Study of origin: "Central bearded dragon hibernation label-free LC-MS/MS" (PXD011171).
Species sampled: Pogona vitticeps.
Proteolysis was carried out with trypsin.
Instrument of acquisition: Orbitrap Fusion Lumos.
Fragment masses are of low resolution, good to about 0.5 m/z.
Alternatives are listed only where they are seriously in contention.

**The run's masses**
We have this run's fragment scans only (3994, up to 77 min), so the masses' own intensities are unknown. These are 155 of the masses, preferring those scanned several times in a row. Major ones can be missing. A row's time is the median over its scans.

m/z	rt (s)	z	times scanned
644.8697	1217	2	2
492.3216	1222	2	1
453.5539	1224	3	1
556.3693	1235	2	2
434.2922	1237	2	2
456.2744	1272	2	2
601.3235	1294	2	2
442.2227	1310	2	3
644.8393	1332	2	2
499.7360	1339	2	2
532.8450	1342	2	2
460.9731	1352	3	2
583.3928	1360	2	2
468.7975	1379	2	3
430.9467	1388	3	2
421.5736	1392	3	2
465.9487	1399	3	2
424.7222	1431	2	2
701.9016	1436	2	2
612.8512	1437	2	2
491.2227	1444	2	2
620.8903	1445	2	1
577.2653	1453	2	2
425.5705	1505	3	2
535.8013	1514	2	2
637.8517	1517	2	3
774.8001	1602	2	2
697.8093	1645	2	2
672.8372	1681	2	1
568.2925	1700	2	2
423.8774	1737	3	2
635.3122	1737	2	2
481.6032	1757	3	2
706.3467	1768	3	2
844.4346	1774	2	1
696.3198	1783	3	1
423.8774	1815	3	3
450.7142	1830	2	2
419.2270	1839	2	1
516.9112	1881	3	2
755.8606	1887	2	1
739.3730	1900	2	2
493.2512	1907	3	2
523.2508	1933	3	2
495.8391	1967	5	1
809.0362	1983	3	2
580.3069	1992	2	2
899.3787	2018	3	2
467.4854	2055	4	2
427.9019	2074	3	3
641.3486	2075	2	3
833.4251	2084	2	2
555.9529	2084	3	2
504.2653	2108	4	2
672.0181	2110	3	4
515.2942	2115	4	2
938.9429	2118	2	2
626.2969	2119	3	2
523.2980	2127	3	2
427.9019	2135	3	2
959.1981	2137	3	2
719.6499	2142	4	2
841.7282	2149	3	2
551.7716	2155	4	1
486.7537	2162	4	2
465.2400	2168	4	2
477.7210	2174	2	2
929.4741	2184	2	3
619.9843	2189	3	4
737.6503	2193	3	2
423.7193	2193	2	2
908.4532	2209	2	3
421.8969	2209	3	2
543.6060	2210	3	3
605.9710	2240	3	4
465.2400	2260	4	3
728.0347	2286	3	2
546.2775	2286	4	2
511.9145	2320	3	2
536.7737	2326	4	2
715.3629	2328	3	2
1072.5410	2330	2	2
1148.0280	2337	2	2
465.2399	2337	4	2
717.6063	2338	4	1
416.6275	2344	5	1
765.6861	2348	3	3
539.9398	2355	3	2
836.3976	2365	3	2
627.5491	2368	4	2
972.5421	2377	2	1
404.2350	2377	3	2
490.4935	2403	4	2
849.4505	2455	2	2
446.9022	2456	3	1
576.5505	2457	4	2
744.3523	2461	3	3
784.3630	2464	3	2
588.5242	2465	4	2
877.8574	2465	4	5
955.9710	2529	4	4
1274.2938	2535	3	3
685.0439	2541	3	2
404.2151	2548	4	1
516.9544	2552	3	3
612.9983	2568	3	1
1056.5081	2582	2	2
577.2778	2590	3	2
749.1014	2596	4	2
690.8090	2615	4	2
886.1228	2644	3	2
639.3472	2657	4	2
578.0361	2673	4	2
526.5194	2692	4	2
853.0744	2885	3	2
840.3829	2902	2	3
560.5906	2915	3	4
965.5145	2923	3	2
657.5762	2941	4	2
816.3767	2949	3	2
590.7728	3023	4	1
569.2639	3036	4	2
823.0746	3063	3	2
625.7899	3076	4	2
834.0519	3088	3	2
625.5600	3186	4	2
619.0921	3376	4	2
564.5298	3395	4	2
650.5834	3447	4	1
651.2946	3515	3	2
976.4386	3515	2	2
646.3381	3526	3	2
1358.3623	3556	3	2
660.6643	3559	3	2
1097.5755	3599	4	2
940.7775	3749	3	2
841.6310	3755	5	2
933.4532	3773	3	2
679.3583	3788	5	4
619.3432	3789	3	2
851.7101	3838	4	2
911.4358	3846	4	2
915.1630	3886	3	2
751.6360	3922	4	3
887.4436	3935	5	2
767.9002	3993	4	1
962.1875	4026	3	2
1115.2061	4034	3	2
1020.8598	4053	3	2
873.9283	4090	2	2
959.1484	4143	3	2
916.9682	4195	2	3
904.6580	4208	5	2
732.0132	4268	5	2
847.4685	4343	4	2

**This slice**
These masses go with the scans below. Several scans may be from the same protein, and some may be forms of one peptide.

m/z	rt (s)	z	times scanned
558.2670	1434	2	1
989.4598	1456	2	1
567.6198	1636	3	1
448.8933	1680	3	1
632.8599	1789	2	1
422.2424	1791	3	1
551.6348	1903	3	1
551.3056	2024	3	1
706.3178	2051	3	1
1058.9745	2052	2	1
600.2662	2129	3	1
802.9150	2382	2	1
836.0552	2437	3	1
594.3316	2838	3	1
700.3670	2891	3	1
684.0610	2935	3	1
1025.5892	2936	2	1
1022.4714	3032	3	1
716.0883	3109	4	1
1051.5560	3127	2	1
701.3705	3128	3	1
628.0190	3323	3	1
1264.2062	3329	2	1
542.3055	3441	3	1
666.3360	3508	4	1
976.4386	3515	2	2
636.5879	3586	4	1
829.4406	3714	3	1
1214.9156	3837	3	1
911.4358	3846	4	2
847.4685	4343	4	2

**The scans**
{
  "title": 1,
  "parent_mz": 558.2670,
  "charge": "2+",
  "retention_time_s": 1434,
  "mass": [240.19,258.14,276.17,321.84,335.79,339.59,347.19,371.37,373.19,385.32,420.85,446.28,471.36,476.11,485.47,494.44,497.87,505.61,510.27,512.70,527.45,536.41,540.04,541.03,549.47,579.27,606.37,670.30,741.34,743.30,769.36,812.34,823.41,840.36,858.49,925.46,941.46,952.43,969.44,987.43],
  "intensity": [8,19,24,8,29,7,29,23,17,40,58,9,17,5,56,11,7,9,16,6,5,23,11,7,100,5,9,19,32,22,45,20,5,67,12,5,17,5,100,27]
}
Candidate peptides: {"TRDHC(+57.02)VAEK": 0.99}
Explained peaks:
parent-H2O++	549.47
b(8)	969.44
b(7)	840.36
b(7)++ or y(7)-H2O++	420.85
b(8)++	485.47
b(6)	769.36
b(6)++	385.32
y(3)	347.19
b(5)++	335.79
y(2)	276.17
y(6)	743.30
b(5)	670.30
b(2)	258.14
a(8)	941.46
b(3)	373.19
b(4)	510.27
y(7)	858.49
y(5)	606.37
y(4)	446.28
b(2)-H2O	240.19
b(8)-NH3	952.43
b(7)-NH3	823.41

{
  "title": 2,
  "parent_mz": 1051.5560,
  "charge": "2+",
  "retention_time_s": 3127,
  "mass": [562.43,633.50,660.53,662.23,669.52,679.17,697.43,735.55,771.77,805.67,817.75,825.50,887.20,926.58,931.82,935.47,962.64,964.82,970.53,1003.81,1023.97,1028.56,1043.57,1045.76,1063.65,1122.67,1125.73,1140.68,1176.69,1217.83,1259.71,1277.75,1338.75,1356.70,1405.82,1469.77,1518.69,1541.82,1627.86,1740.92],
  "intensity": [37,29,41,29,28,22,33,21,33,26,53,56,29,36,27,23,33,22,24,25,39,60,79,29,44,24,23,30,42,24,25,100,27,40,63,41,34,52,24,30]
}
Candidate peptides: {"SLETEHKTLTSEIASLQSK": 0.99}
Explained peaks:
y(12)	1277.75
y(13)	1405.82
b(7)	825.50
y(10)	1063.65
y(11)	1176.69
b(13)	1469.77
b(12)	1356.70
y(5)	562.43
b(8)	926.58
b(6)	697.43
y(9)	962.64
b(16)	1740.92
b(10)	1140.68
y(6)	633.50
y(16)++	887.20
a(6)	669.52
b(12)-H2O	1338.75
b(15)-H2O++	805.67
y(12)-H2O	1259.71
b(10)-H2O	1122.67
b(15)	1627.86
b(12)++	679.17
b(13)++	735.55

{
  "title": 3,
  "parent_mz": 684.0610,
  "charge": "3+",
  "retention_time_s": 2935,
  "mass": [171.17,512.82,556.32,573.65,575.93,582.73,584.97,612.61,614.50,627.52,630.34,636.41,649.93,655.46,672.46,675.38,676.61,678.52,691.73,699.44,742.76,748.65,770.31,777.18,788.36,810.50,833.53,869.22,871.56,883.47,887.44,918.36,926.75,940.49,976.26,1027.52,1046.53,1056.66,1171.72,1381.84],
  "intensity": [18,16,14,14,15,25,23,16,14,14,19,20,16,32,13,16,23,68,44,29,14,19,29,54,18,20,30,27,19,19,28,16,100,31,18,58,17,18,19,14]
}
Candidate peptides: {"VVDALGNPIDGKGPITSKLR": 0.99}
Explained peaks:
y(18)++	926.75
parent-H2O+++	678.52
y(15)++	777.18
y(13)++	691.73
y(16)++	833.53
y(6)-H2O	699.44
y(17)++	869.22
y(8)	871.56
y(14)++	748.65
y(11)	1171.72
a(2)	171.17
y(10)	1056.66
y(19)++	976.26
y(13)	1381.84
y(16)+++	556.32

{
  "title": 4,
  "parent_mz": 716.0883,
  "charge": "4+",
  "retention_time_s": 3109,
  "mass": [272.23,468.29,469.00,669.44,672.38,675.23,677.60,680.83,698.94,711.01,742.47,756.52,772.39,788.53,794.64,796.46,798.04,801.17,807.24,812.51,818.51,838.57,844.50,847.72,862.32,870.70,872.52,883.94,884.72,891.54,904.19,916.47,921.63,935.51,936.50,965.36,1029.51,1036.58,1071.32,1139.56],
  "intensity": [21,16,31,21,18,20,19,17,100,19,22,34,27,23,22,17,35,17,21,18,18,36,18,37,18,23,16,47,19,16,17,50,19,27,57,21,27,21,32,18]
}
Candidate peptides: {"WFC(+57.02)EGKELQNSPDIQIC(+57.02)SASGGLHK": 0.90}
Explained peaks:
y(9)	916.47
y(8)	756.52
y(10)	1029.51
y(7)	669.44
y(11)-H2O	1139.56
b(13)++	796.46

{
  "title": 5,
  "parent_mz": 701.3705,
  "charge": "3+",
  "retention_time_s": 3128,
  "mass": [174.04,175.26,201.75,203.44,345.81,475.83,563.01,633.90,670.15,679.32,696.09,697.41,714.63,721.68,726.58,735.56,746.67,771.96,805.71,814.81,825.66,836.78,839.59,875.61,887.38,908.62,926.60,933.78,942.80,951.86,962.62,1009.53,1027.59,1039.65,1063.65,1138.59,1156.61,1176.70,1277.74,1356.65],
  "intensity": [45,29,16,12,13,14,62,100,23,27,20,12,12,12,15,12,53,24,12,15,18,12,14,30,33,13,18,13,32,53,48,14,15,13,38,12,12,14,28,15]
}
Same neutral mass as scan 2, at another charge and at about the same time. The peaks in common include that scan's b(6), b(12), b(13)++, y(9), y(10), y(11), y(12) and y(16)++.
Candidate peptides: {"SLETEHKTLTSEIASLQSK": 0.99}
Explained peaks:
y(17)++	951.86
y(7)	746.67
y(9)	962.62
y(10)	1063.65
y(16)++	887.38
y(17)-H2O++	942.80
y(8)	875.61
y(12)	1277.74
b(6)-H2O or b(12)++	679.32
y(14)++	771.96
b(12)-H2O++	670.15
b(12)	1356.65
b(13)-H2O++	726.58
b(15)++	814.81
y(11)	1176.70
b(8)-H2O	908.62
b(9)	1039.65
b(13)++	735.56
y(15)++	836.78
b(6)	697.41
b(15)-H2O++	805.71

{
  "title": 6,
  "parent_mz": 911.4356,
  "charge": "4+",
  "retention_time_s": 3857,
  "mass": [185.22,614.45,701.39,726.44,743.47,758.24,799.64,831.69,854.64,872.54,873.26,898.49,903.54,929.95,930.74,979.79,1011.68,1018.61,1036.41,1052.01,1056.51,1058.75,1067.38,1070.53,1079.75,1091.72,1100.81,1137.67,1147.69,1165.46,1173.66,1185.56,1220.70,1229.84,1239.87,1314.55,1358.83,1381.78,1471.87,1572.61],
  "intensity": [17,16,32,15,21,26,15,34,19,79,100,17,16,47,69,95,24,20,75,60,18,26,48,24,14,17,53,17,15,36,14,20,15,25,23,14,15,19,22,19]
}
Candidate peptides: {"ALEGGSGEPEEEEEELVDPLTVIREEC(+57.02)EKLEK": 0.90}
Explained peaks:
y(16)++	979.79
y(14)++	872.54
y(17)++	1036.41
y(18)++	1100.81
y(15)++	929.95
y(19)++	1165.46
b(8)	701.39
y(20)++	1229.84
y(24)++	1471.87
b(12)	1185.56
b(15)	1572.61
b(11)	1056.51
b(2)	185.22
y(28)+++ or y(18)-H2O++	1091.72
y(9)	1220.70
y(22)++	1358.83
b(13)	1314.55

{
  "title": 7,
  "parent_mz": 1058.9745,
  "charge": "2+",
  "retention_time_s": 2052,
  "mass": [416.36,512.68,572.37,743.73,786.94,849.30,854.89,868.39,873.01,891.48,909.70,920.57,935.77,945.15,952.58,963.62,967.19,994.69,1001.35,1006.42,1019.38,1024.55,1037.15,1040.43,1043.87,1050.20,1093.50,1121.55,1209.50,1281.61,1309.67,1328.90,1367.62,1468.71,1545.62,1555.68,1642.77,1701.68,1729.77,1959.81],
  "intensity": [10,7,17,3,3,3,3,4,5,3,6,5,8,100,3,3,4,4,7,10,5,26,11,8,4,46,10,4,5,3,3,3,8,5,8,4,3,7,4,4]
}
Candidate peptides: {"LDAASSSTGTSDSYSDRPSGR": 0.90}
Explained peaks:
y(19)++	945.15
parent-H2O++	1050.20
y(9)	1024.55
y(5)	572.37
y(9)-H2O	1006.42
y(4)	416.36
b(12)	1093.50
y(19)-H2O++	935.77
b(16)	1545.62
y(13)-NH3	1367.62
b(17)	1701.68
y(18)++	909.70
y(14)-NH3	1468.71
y(11)-NH3	1209.50
y(8)-NH3	920.57
y(15)-NH3	1555.68
y(17)-NH3	1729.77
y(10)-H2O	1121.55
b(10)	891.48
y(16)-NH3	1642.77
y(15)++	786.94
y(12)-H2O	1309.67

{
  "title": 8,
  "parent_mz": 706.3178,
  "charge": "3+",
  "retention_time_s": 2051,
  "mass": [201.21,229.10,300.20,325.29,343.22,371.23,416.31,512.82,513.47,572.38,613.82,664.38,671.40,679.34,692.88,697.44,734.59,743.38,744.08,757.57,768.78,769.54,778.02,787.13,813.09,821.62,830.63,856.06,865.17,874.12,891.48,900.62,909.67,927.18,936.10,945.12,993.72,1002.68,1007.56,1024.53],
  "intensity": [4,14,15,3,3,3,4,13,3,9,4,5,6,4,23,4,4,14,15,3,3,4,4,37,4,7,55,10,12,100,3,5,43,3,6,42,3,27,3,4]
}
Same neutral mass as scan 7, in a different charge state and at about the same time. Recurring here: scan 7's b(10), y(4), y(5), y(9), y(15)++, y(18)++ and y(19)++.
Candidate peptides: {"LDAASSSTGTSDSYSDRPSGR": 0.99}
Explained peaks:
y(17)++	874.12
y(16)++	830.63
y(18)++	909.67
y(19)++	945.12
y(15)++	787.13
y(20)++	1002.68
y(13)++	692.88
b(3)	300.20
y(14)++	743.38
b(2)	229.10
y(9)++	512.82
y(17)-H2O++	865.17
y(5)	572.38
y(19)-H2O++	936.10
y(12)++	664.38
y(9)	1024.53
y(11)++	613.82
y(4)	416.31
a(2)	201.21
y(15)-H2O++	778.02
b(10)	891.48
y(9)-NH3	1007.56
b(4)	371.23
a(4)	343.22

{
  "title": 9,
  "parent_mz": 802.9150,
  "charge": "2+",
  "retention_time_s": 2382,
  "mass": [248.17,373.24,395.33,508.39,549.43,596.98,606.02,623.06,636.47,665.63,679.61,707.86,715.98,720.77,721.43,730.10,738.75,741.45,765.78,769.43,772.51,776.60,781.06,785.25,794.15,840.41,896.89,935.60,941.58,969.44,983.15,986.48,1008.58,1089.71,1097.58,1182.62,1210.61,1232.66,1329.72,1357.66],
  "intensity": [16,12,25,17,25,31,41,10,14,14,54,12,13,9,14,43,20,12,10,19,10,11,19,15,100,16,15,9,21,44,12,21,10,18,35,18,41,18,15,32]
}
Compared with scan 1, this peptide measures about 489.30 Da heavier. Recurring here: scan 1's b(3), b(6), b(7) and b(8). Moved by the same mass, divided by the ion's charge: that scan's b(8)++ to 730.10 (b(12)++ here), y(4) to 935.60 (y(8) here), y(6) to 1232.66 (y(10) here).
Candidate peptides: {"TRDHC(+57.02)VAEKLFTK": 0.99}
Explained peaks:
parent-H2O++	794.15
b(11)++	679.61
b(8)	969.44
b(12)++	730.10
b(10)	1210.61
b(10)++	606.02
b(9)	1097.58
b(11)	1357.66
b(9)++	549.43
y(3)	395.33
b(6)	769.43
y(10)	1232.66
a(10)	1182.62
y(4)	508.39
b(7)	840.41
y(2)	248.17
y(11)-H2O or a(11)	1329.72
y(5)	636.47
b(3)	373.24
y(8)	935.60

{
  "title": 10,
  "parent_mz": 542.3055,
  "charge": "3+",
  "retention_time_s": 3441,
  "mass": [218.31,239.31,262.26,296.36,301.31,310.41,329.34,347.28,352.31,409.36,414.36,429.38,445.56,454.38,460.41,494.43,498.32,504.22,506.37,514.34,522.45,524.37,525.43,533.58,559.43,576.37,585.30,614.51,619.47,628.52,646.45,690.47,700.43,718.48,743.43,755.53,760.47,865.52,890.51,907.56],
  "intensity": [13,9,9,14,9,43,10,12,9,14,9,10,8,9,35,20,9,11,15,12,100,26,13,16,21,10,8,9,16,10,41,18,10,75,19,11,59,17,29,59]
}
Candidate peptides: {"THLGLPVFNSVIEAK": 0.99}
Explained peaks:
b(5)	522.45
b(7)	718.48
y(7)	760.47
y(8)	907.56
b(6)++	310.41
y(6)	646.45
y(4)	460.41
y(8)-NH3	890.51
y(5)	559.43
a(5)	494.43
y(7)-NH3	743.43
b(8)	865.52
b(6)	619.47
b(4)	409.36
y(2)	218.31
y(3)	347.28
y(12)-H2O++ or y(6)-H2O	628.52
b(2)	239.31
b(3)	352.31
y(8)++	454.38

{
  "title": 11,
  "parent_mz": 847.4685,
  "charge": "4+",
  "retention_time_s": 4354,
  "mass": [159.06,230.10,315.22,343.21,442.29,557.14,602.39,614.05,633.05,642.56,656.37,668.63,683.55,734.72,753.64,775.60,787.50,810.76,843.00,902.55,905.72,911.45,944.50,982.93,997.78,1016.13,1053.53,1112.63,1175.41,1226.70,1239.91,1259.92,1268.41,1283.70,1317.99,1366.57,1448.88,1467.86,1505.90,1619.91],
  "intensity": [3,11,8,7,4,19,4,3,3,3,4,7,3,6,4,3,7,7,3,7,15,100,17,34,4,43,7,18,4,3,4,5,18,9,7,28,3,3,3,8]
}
Candidate peptides: {"TGAIVDVPVGEELLGRVVDALGNPIDGKGPITSK": 0.99}
Explained peaks:
y(27)+++	911.45
y(29)+++	982.93
y(27)++	1366.57
y(11)++ or b(6)	557.14
y(11)	1112.63
y(25)++	1268.41
y(28)+++	944.50
b(3)	230.10
y(13)	1283.70
a(4)	315.22
b(4)	343.21
y(8)	787.50
y(9)	902.55
y(26)++	1317.99
b(5)	442.29
y(6)	602.39
y(20)++	997.78
y(24)++	1239.91
b(7)	656.37
y(23)++	1175.41
y(12)	1226.70
parent-H2O++++	843.00
b(2)	159.06
y(13)++	642.56
y(12)++	614.05
y(15)	1467.86

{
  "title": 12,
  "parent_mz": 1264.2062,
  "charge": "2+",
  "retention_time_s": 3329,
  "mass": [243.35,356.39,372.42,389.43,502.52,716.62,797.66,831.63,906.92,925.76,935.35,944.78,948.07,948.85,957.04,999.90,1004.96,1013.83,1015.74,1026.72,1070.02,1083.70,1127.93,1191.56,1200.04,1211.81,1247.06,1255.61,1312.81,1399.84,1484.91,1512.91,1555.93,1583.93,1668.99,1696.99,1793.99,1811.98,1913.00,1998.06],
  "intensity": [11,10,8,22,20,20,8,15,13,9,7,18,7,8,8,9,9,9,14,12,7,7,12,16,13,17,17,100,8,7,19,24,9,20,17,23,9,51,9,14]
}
Candidate peptides: {"ELIIGDRQTGKTSIAIDTIINQK": 0.99}
Explained peaks:
parent-H2O++	1255.61
b(17)	1811.98
b(14)	1512.91
b(16)	1696.99
y(3)	389.43
y(6)	716.62
b(15)	1583.93
y(4)	502.52
y(14)-NH3 or a(14)	1484.91
y(8)	944.78
b(11)	1211.81
y(7)	831.63
y(9)	1015.74
y(22)++	1200.04
b(17)++	906.92
b(9)	1026.72
b(2)	243.35
b(3)	356.39
b(18)	1913.00
b(17)-H2O	1793.99
b(19)++	1013.83
b(8)	925.76
b(12)	1312.81
b(7)	797.66
y(3)-NH3	372.42
b(10)	1083.70
y(17)-H2O++	935.35
b(13)	1399.84
b(18)-H2O++	948.07

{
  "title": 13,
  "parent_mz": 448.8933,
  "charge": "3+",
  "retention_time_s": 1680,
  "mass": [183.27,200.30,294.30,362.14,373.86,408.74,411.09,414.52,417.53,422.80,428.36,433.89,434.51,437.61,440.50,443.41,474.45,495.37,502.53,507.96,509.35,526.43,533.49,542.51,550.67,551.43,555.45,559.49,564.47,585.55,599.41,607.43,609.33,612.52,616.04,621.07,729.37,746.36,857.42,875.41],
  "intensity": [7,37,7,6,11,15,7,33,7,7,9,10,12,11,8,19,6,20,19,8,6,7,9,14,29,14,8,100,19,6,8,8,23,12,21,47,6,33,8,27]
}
Candidate peptides: {"NINKEHNSNFK": 0.99}
Explained peaks:
y(9)++	559.49
a(2)	200.30
y(6)	746.36
y(7)	875.41
y(5)	609.33
y(10)++	616.04
y(4)	495.37
y(8)++	502.53
y(6)++	373.86
y(7)-H2O	857.42
b(5)	599.41
y(10)+++	411.09
y(2)	294.30
b(9)++	526.43
y(6)-NH3	729.37

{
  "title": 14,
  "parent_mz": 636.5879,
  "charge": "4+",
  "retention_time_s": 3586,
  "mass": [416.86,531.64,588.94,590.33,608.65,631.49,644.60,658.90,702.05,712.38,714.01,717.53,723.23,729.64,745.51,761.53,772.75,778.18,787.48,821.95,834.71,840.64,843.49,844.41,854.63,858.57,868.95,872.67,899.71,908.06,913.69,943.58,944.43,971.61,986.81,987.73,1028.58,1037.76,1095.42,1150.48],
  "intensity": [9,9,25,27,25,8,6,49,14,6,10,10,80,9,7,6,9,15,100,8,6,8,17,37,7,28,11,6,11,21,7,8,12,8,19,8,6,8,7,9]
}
Candidate peptides: {"ILGADTSAELEETGRVLSIGDGIAR": 0.90}
Explained peaks:
b(9)	858.57
y(17)++	908.06
y(16)++	843.49
y(15)-H2O++	778.18
y(5)	531.64
b(15)++	772.75
b(8)	729.64
b(9)-H2O	840.64
b(10)	971.61
b(16)++	821.95
y(20)++	1037.76
y(21)++	1095.42
y(16)-H2O++	834.71

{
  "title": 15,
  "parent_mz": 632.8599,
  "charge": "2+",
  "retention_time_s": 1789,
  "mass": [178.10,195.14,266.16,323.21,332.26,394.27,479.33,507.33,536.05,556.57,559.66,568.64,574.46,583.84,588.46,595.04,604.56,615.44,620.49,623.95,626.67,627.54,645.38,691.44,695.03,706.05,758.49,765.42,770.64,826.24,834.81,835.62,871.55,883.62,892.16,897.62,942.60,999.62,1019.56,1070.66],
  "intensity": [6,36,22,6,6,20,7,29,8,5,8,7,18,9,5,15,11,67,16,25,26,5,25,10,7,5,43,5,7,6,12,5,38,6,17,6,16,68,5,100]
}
Candidate peptides: {"GHAGAIIAGGKGGAK": 0.99}
Explained peaks:
y(13)	1070.66
y(12)	999.62
y(9)	758.49
y(10)	871.55
b(2)	195.14
b(6)	507.33
parent-H2O++	623.95
y(8)	645.38
b(3)	266.16
b(5)	394.27
y(7)	574.46
y(11)	942.60
b(7)	620.49
y(14)++	604.56
b(8)	691.44
y(13)++	536.05
a(6)	479.33
b(4)	323.21
y(4)	332.26
b(2)-NH3	178.10
a(13)	1019.56

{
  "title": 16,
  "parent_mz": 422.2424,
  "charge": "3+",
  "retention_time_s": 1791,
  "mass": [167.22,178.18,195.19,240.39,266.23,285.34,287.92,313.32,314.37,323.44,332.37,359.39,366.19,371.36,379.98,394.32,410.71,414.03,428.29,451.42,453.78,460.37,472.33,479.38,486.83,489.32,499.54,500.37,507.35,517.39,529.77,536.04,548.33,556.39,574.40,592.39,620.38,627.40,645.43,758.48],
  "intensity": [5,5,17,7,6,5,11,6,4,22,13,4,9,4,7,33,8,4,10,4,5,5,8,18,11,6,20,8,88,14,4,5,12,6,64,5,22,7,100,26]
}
The same neutral mass as scan 15, in a different charge state and at about the same time. Shared peaks include that scan's b(5), b(6), b(7), y(4), y(7), y(8), y(9) and y(13)++.
Candidate peptides: {"GHAGAIIAGGKGGAK": 0.99}
Explained peaks:
y(8)	645.43
b(6)	507.35
y(7)	574.40
b(5)	394.32
y(9)	758.48
y(8)++	323.44
b(7)	620.38
a(6)	479.38
b(2)	195.19
y(6)	517.39
y(4)	332.37
y(7)++	287.92
b(12)-H2O++	486.83
y(9)++	379.98
b(6)-H2O	489.32
b(3)	266.23
y(13)++	536.04
y(5)	460.37

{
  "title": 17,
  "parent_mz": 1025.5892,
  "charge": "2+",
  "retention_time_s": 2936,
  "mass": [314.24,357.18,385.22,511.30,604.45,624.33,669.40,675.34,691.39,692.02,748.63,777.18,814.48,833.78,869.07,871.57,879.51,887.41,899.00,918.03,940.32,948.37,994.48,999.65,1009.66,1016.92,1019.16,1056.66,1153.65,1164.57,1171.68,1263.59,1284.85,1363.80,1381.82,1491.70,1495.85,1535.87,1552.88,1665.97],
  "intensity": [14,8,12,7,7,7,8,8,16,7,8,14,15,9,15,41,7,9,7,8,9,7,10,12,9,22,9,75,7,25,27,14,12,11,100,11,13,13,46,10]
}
The same neutral mass as scan 3, in a different charge state and at about the same time. Recurring here: scan 3's y(10), y(11), y(13), y(13)++, y(14)++, y(15)++, y(16)++ and y(17)++.
Candidate peptides: {"VVDALGNPIDGKGPITSKLR": 0.99}
Explained peaks:
y(13)	1381.82
y(10)	1056.66
y(15)	1552.88
y(8)	871.57
y(11)	1171.68
parent-H2O++	1016.92
y(13)++	691.39
y(17)++	869.07
y(7)	814.48
b(3)	314.24
y(15)++	777.18
y(15)-NH3	1535.87
y(14)	1495.85
b(4)	385.22
y(12)	1284.85
y(9)	999.65
y(13)-H2O	1363.80
y(16)	1665.97
b(10)	994.48
y(16)++	833.78
y(14)++	748.63
a(4)	357.18
b(7)	669.40
b(9)	879.51
y(5)	604.45
y(11)-H2O	1153.65

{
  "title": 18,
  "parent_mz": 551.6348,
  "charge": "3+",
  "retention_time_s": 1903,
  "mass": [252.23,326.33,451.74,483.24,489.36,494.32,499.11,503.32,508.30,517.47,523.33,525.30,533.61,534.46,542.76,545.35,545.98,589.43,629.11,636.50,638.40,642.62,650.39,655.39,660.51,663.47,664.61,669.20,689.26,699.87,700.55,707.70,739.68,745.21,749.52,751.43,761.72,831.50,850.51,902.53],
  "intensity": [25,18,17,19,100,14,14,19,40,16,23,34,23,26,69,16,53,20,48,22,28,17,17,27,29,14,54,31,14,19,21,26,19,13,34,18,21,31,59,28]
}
Candidate peptides: {"MGHAGAIIAGGKGGAKEK": 0.99}
Explained peaks:
y(16)+++	489.36
y(15)++	664.61
parent-H2O+++	545.98
y(14)++	629.11
y(11)++ or y(17)+++	508.30
b(6)	525.30
y(9)	831.50
b(7)	638.40
y(10)	902.53
y(17)++	761.72
y(6)	589.43
b(17)+++	503.32
b(8)	751.43
b(3)	326.33
y(10)++	451.74

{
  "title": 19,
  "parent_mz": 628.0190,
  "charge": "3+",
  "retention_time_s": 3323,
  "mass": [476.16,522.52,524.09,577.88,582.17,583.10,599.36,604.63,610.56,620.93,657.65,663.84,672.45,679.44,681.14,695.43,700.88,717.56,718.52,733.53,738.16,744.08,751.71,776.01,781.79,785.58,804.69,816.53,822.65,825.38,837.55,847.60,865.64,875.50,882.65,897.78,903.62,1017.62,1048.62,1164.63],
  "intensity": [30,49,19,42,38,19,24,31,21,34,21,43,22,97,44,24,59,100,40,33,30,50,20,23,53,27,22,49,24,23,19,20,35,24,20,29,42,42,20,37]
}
Against scan 10, the neutral mass is about 257.14 Da heavier. The peaks in common include scan 10's b(5) and b(8). Shifted by that mass: that scan's y(3) to 604.63 (y(5) here), y(4) to 717.56 (y(6) here), y(5) to 816.53 (y(7) here), y(6) to 903.62 (y(8) here), y(7) to 1017.62 (y(9) here).
Candidate peptides: {"THLGLPVFNSVIEAKEK": 0.99}
Explained peaks:
y(6)	717.56
b(5)	522.52
y(7)	816.53
y(12)++	681.14
y(8)	903.62
y(9)	1017.62
y(10)	1164.63
b(8)	865.64
y(5)	604.63
y(15)++	822.65
b(10)-H2O	1048.62
b(8)-H2O	847.60

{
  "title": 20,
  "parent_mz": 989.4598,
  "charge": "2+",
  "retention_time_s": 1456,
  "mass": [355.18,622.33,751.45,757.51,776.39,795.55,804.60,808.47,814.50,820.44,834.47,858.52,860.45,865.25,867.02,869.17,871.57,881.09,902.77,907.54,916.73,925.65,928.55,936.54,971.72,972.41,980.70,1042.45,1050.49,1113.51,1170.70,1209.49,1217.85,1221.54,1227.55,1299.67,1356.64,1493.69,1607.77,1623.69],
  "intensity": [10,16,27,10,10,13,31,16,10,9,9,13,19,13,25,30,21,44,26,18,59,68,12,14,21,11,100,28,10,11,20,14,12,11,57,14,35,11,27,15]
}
Candidate peptides: {"KLEGGHEGGAGGGGGGGGSGSHAK": 0.99}
Explained peaks:
parent-H2O++	980.70
y(23)++	925.65
b(23)++ or y(23)-H2O++	916.73
y(17)	1227.55
b(22)++	881.09
y(18)	1356.64
y(21)++	804.60
y(22)++	869.17
y(14)	1042.45
y(21)	1607.77
b(7)	751.45
y(11)	871.57
y(16)	1170.70
b(8)	808.47
b(6)	622.33
b(21)	1623.69
b(10)	936.54
b(9)	865.25
y(21)-H2O++	795.55
y(12)	928.55
b(15)	1221.54
y(15)	1113.51
y(19)	1493.69
b(12)	1050.49
y(10)	814.50
y(9)	757.51
y(3)	355.18

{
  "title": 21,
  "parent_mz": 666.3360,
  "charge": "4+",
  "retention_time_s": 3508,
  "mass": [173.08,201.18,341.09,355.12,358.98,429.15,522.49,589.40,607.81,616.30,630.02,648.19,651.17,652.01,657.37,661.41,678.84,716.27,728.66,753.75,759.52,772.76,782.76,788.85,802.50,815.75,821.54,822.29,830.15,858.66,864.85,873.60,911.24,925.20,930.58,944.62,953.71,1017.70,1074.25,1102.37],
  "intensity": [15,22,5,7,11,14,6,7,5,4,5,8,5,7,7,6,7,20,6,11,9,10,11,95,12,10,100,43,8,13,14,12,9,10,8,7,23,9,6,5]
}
Candidate peptides: {"AEVSELKC(+57.02)SDLEEELKNVTNNLK": 0.99}
Explained peaks:
y(21)+++	821.54
y(20)+++	788.85
y(16)++	953.71
b(2)	201.18
y(12)++	716.27
a(2)	173.08
y(15)++	873.60
y(7)	802.50
y(13)++	772.76
y(17)++	1017.70
y(19)+++	759.52
y(14)++	830.15
y(8)	930.58
y(17)+++	678.84
y(16)-H2O++	944.62
y(5)	589.40
y(18)++	1074.25
y(9)++	522.49
b(10)-NH3	1102.37
b(11)-H2O++	607.81

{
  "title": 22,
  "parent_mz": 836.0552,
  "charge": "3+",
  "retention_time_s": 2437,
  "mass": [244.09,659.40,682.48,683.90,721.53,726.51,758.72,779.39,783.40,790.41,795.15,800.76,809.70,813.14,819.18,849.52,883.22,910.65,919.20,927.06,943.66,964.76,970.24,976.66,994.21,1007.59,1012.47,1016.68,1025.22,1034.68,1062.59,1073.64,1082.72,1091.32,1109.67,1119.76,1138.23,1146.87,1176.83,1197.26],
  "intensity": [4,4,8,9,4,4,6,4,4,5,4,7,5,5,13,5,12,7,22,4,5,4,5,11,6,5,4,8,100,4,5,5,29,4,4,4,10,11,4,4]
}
Candidate peptides: {"LTQDPDAEGTDYVGRNDQEVQR": 0.99}
Explained peaks:
y(18)++	1025.22
y(19)++	1082.72
y(16)++	919.20
y(14)++	819.18
y(15)++	883.22
y(17)++	976.66
y(20)++	1146.87
y(18)+++	683.90
y(11)++	682.48
y(13)++	790.41
y(5)	659.40
y(21)++	1197.26

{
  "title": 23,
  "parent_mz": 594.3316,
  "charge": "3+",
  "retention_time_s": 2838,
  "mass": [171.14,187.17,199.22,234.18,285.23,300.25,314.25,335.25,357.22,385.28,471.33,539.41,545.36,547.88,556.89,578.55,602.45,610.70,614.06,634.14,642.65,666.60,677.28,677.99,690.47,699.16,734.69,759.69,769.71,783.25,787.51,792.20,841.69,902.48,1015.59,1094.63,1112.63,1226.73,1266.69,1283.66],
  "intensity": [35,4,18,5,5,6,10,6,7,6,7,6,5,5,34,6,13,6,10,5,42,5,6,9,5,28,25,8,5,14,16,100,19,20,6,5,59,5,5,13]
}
Against scan 3, this peptide measures about 269.19 Da lighter. Shifted by that mass, divided by the ion's charge: scan 3's y(8) to 602.45 (y(6) here), y(10) to 787.51 (y(8) here), y(11) to 902.48 (y(9) here), y(13) to 1112.63 (y(11) here), y(13)++ to 556.89 (y(11)++ here).
Candidate peptides: {"VVDALGNPIDGKGPITSK": 0.99}
Explained peaks:
y(16)++	792.20
y(11)	1112.63
y(13)++	642.65
a(2)	171.14
y(11)++	556.89
y(14)++	699.16
y(15)++	734.69
y(9)	902.48
y(17)++	841.69
b(2)	199.22
y(8)	787.51
y(13)	1283.66
y(6)	602.45
y(12)++	614.06
b(3)	314.25
a(4)	357.22
y(10)	1015.59
b(4)	385.28
y(3)	335.25
y(12)	1226.73
y(11)-H2O	1094.63
y(5)	545.36
y(2)	234.18
y(13)-NH3	1266.69
y(11)-H2O++	547.88

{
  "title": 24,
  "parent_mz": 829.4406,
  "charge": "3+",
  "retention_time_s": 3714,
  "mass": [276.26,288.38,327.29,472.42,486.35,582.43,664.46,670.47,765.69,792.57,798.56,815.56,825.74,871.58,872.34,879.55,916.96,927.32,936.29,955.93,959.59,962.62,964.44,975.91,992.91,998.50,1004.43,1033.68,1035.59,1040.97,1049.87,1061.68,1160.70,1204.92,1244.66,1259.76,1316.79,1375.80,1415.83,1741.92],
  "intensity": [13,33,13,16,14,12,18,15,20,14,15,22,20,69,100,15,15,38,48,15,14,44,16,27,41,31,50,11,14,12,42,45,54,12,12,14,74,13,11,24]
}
Candidate peptides: {"GMSLNLEPDNVGVVVFGNDRLIK": 0.99}
Explained peaks:
y(12)	1316.79
y(16)++	871.58
y(10)	1160.70
y(17)++	936.29
y(9)	1061.68
y(8)	962.62
y(19)++	1049.87
y(18)++	992.91
y(16)	1741.92
y(7)	815.56
y(14)++	765.69
y(7)-NH3	798.56
y(11)	1259.76
b(3)	276.26
y(13)	1415.83

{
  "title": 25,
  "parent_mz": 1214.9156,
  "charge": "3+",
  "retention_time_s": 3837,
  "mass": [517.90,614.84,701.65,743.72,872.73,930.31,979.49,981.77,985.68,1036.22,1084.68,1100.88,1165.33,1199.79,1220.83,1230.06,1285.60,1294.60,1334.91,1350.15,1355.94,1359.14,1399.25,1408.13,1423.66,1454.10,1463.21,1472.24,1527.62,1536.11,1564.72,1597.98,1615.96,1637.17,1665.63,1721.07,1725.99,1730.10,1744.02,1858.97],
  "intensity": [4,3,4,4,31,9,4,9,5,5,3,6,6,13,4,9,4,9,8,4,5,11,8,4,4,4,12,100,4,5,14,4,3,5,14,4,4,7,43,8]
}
The same neutral mass as scan 6, at another charge and at about the same time. Recurring here: that scan's y(14)++, y(15)++, y(16)++, y(17)++, y(18)++, y(19)++, y(20)++ and y(22)++.
Candidate peptides: {"ALEGGSGEPEEEEEELVDPLTVIREEC(+57.02)EKLEK": 0.99}
Explained peaks:
y(14)	1744.02
y(14)++	872.73
y(26)++	1564.72
y(29)++	1665.63
y(22)++	1359.14
y(21)++	1294.60
y(24)+++	981.77
y(15)++	930.31
y(20)++	1230.06
y(15)	1858.97
y(30)++	1730.10
y(19)++	1165.33
y(18)++	1100.88
y(28)++	1637.17
y(17)++	1036.22
y(14)-H2O	1725.99
y(16)++	979.49
y(30)-H2O++	1721.07

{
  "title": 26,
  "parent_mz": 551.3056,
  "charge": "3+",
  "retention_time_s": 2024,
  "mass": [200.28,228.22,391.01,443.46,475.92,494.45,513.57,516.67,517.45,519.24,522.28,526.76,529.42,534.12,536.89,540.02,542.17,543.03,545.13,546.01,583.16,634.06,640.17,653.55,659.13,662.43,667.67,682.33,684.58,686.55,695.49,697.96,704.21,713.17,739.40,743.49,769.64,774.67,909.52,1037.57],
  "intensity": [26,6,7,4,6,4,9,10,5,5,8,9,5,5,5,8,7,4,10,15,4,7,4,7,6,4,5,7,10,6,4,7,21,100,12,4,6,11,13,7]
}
Candidate peptides: {"NIGTTKKGIGPTYSSK": 0.99}
Explained peaks:
y(14)++	713.17
a(2)	200.28
y(9)	909.52
y(7)	739.40
y(13)++	684.58
y(15)+++	513.57
y(10)	1037.57
y(6)	682.33
y(12)++	634.06
b(2)	228.22
y(15)++	769.64
y(10)++	519.24
b(7)	743.49

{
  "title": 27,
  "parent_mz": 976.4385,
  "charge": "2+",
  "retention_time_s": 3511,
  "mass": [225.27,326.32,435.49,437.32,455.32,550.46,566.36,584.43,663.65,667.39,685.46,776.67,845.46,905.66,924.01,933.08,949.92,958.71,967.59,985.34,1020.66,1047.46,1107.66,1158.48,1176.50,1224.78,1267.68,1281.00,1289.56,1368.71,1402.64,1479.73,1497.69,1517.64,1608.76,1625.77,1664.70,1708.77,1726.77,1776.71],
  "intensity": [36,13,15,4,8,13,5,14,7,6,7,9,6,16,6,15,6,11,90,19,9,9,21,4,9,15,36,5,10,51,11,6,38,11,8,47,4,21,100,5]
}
Candidate peptides: {"SHTEETC(+57.02)SDELIDFLR": 0.99}
Explained peaks:
parent-H2O++	967.59
y(11)	1368.71
y(12)	1497.69
b(2)	225.27
y(10)	1267.68
y(9)	1107.66
y(7)	905.66
y(3)	435.49
y(15)++	933.08
b(5)	584.43
y(4)	550.46
b(3)	326.32
b(13)	1517.64
b(12)	1402.64
b(11)	1289.56
b(10)	1176.50
b(9)	1047.46
y(8)	1020.66
y(6)	776.67
y(13)-H2O	1608.76
b(4)	455.32
b(6)	685.46
y(5)	663.65
y(15)-H2O++	924.01
b(7)	845.46
y(12)-H2O	1479.73
b(6)-H2O	667.39
b(5)-H2O	566.36
b(14)	1664.70
b(10)-H2O	1158.48
b(4)-H2O	437.32

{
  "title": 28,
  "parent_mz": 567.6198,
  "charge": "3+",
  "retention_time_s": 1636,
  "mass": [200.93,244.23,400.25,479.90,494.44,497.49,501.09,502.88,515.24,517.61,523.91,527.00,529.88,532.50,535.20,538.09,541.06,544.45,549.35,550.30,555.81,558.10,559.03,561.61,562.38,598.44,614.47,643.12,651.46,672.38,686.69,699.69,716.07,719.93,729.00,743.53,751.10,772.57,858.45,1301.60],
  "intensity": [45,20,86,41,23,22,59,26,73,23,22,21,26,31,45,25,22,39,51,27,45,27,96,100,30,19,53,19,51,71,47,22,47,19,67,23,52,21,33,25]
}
Candidate peptides: {"AGSESIAEDVQVDPRK": 0.85, "anything else": 0.15}
Explained peaks:
parent-H2O+++	561.61
y(3)	400.25
y(4)	515.24
y(5)	614.47
b(13)++	651.46
b(11)-H2O++	535.20
y(3)++	200.93
b(11)++	544.45
y(15)-H2O+++	538.09
b(13)	1301.60
y(13)++	743.53
b(14)++	699.69
b(7)-H2O	598.44

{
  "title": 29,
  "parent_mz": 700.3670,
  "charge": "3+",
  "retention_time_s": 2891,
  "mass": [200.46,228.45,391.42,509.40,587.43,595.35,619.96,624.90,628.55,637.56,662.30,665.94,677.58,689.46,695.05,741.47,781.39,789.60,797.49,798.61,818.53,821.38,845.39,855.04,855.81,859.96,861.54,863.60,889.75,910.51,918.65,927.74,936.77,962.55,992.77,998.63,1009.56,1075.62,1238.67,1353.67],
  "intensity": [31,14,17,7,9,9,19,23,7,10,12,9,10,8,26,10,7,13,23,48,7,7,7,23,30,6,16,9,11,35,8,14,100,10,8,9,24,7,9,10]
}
Candidate peptides: {"NLYINKDTKVIC(+57.02)QGFTGK": 0.99}
Explained peaks:
y(16)++	936.77
y(14)++	798.61
y(8)	910.51
y(9)	1009.56
y(15)++	855.04
y(7)	797.49
y(16)+++	624.90
y(11)++	619.96
b(3) or b(10)-H2O+++	391.42
b(7)	861.54
y(16)-H2O++	927.74
y(14)-H2O++	789.60
y(13)++	741.47
b(8)	962.55
y(12)	1353.67
y(12)++	677.58
y(6)	637.56
b(10)++	595.35
y(11)	1238.67
y(5)	509.40

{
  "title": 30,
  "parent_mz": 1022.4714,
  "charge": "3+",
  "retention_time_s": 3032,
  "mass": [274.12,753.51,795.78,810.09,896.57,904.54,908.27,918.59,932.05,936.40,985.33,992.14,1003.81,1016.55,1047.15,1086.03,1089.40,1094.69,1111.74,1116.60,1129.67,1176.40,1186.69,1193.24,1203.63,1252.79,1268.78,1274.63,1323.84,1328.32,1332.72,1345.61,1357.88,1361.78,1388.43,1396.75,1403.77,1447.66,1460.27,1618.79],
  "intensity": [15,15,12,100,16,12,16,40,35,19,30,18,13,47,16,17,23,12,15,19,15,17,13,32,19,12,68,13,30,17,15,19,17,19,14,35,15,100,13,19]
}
Candidate peptides: unknown

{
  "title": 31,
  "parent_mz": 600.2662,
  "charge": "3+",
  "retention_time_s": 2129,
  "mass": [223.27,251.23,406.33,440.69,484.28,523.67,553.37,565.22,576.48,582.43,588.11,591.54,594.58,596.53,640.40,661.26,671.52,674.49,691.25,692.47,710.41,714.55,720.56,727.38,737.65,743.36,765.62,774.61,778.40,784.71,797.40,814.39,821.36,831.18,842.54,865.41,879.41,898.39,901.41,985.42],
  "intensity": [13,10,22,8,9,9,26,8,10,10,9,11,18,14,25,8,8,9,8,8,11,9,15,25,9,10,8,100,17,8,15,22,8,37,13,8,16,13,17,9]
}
Candidate peptides: {"DYRTSSSTSSSSFGSSR": 0.99}
Explained peaks:
y(5)	553.37
y(6)	640.40
y(7)	727.38
y(4)	406.33
y(8)	814.39
parent-H2O+++	594.58
y(9)	901.41
b(7)	797.40
b(8)	898.39
y(16)++	842.54
b(6)	710.41
a(2)	251.23
b(9)	985.42
b(9)-H2O++	484.28
b(8)-H2O++	440.69

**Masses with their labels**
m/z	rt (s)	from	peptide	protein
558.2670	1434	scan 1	TRDHC(+57.02)VAEK	UQCRH
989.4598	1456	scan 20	KLEGGHEGGAGGGGGGGGSGSHAK	H1-10
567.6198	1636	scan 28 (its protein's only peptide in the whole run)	AGSESIAEDVQVDPRK	MAPK4 (rests on one peptide)
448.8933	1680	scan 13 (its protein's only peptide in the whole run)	NINKEHNSNFK	SGCB (rests on one peptide)
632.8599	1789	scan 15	GHAGAIIAGGKGGAK	SUCLG1
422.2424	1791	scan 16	GHAGAIIAGGKGGAK	SUCLG1
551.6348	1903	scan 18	MGHAGAIIAGGKGGAKEK	SUCLG1
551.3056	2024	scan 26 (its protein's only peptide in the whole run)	NIGTTKKGIGPTYSSK	ADSSL1 (rests on one peptide)
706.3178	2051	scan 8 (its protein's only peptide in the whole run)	LDAASSSTGTSDSYSDRPSGR	PPP1R12B (rests on one peptide)
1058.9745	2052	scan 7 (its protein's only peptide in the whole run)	LDAASSSTGTSDSYSDRPSGR	PPP1R12B (rests on one peptide)
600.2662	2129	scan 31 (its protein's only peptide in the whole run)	DYRTSSSTSSSSFGSSR	DDX3X (rests on one peptide)
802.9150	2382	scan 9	TRDHC(+57.02)VAEKLFTK	UQCRH
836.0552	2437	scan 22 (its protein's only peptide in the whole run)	LTQDPDAEGTDYVGRNDQEVQR	HLCS (rests on one peptide)
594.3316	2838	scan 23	VVDALGNPIDGKGPITSK	ATP5F1A
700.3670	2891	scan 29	NLYINKDTKVIC(+57.02)QGFTGK	SUCLG1
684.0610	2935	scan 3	VVDALGNPIDGKGPITSKLR	ATP5F1A
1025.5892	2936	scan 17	VVDALGNPIDGKGPITSKLR	ATP5F1A
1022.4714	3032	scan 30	unlabelled	-
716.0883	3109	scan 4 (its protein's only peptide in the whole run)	WFC(+57.02)EGKELQNSPDIQIC(+57.02)SASGGLHK	PALLD (rests on one peptide)
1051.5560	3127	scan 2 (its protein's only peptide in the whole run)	SLETEHKTLTSEIASLQSK	RPN1 (rests on one peptide)
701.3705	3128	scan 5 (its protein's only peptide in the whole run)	SLETEHKTLTSEIASLQSK	RPN1 (rests on one peptide)
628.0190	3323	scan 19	THLGLPVFNSVIEAKEK	SUCLG1
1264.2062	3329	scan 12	ELIIGDRQTGKTSIAIDTIINQK	ATP5F1A
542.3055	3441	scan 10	THLGLPVFNSVIEAK	SUCLG1
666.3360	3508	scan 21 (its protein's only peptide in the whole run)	AEVSELKC(+57.02)SDLEEELKNVTNNLK	TPM4 (rests on one peptide)
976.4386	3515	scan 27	SHTEETC(+57.02)SDELIDFLR	UQCRH
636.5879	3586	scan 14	ILGADTSAELEETGRVLSIGDGIAR	ATP5F1A
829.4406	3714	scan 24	GMSLNLEPDNVGVVVFGNDRLIK	ATP5F1A
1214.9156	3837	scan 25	ALEGGSGEPEEEEEELVDPLTVIREEC(+57.02)EKLEK	UQCRH
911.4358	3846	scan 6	ALEGGSGEPEEEEEELVDPLTVIREEC(+57.02)EKLEK	UQCRH
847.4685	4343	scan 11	TGAIVDVPVGEELLGRVVDALGNPIDGKGPITSK	ATP5F1A

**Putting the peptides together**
- Scans 1, 6, 9, 25 and 27: 4 peptides of Cytochrome b-c1 complex subunit 6 (UQCRH, A0ABM5G7Q4). These scans cover residues 8-39 and 58-86 of its 88 residues.
- Scans 3, 11, 12, 14, 17, 23 and 24: 6 peptides of ATP synthase subunit alpha (ATP5F1A, A0ABM5FUJ3). These scans cover residues 59-83, 104-126, 134-169 and 208-230 of its 553 residues.
- Scans 10, 15, 16, 18, 19 and 29: 5 peptides of Succinate--CoA ligase [ADP/GDP-forming] subunit alpha, mitochondrial (SUCLG1, A0A6J0VF83). These scans cover residues 32-49, 77-93 and 280-297 of its 329 residues.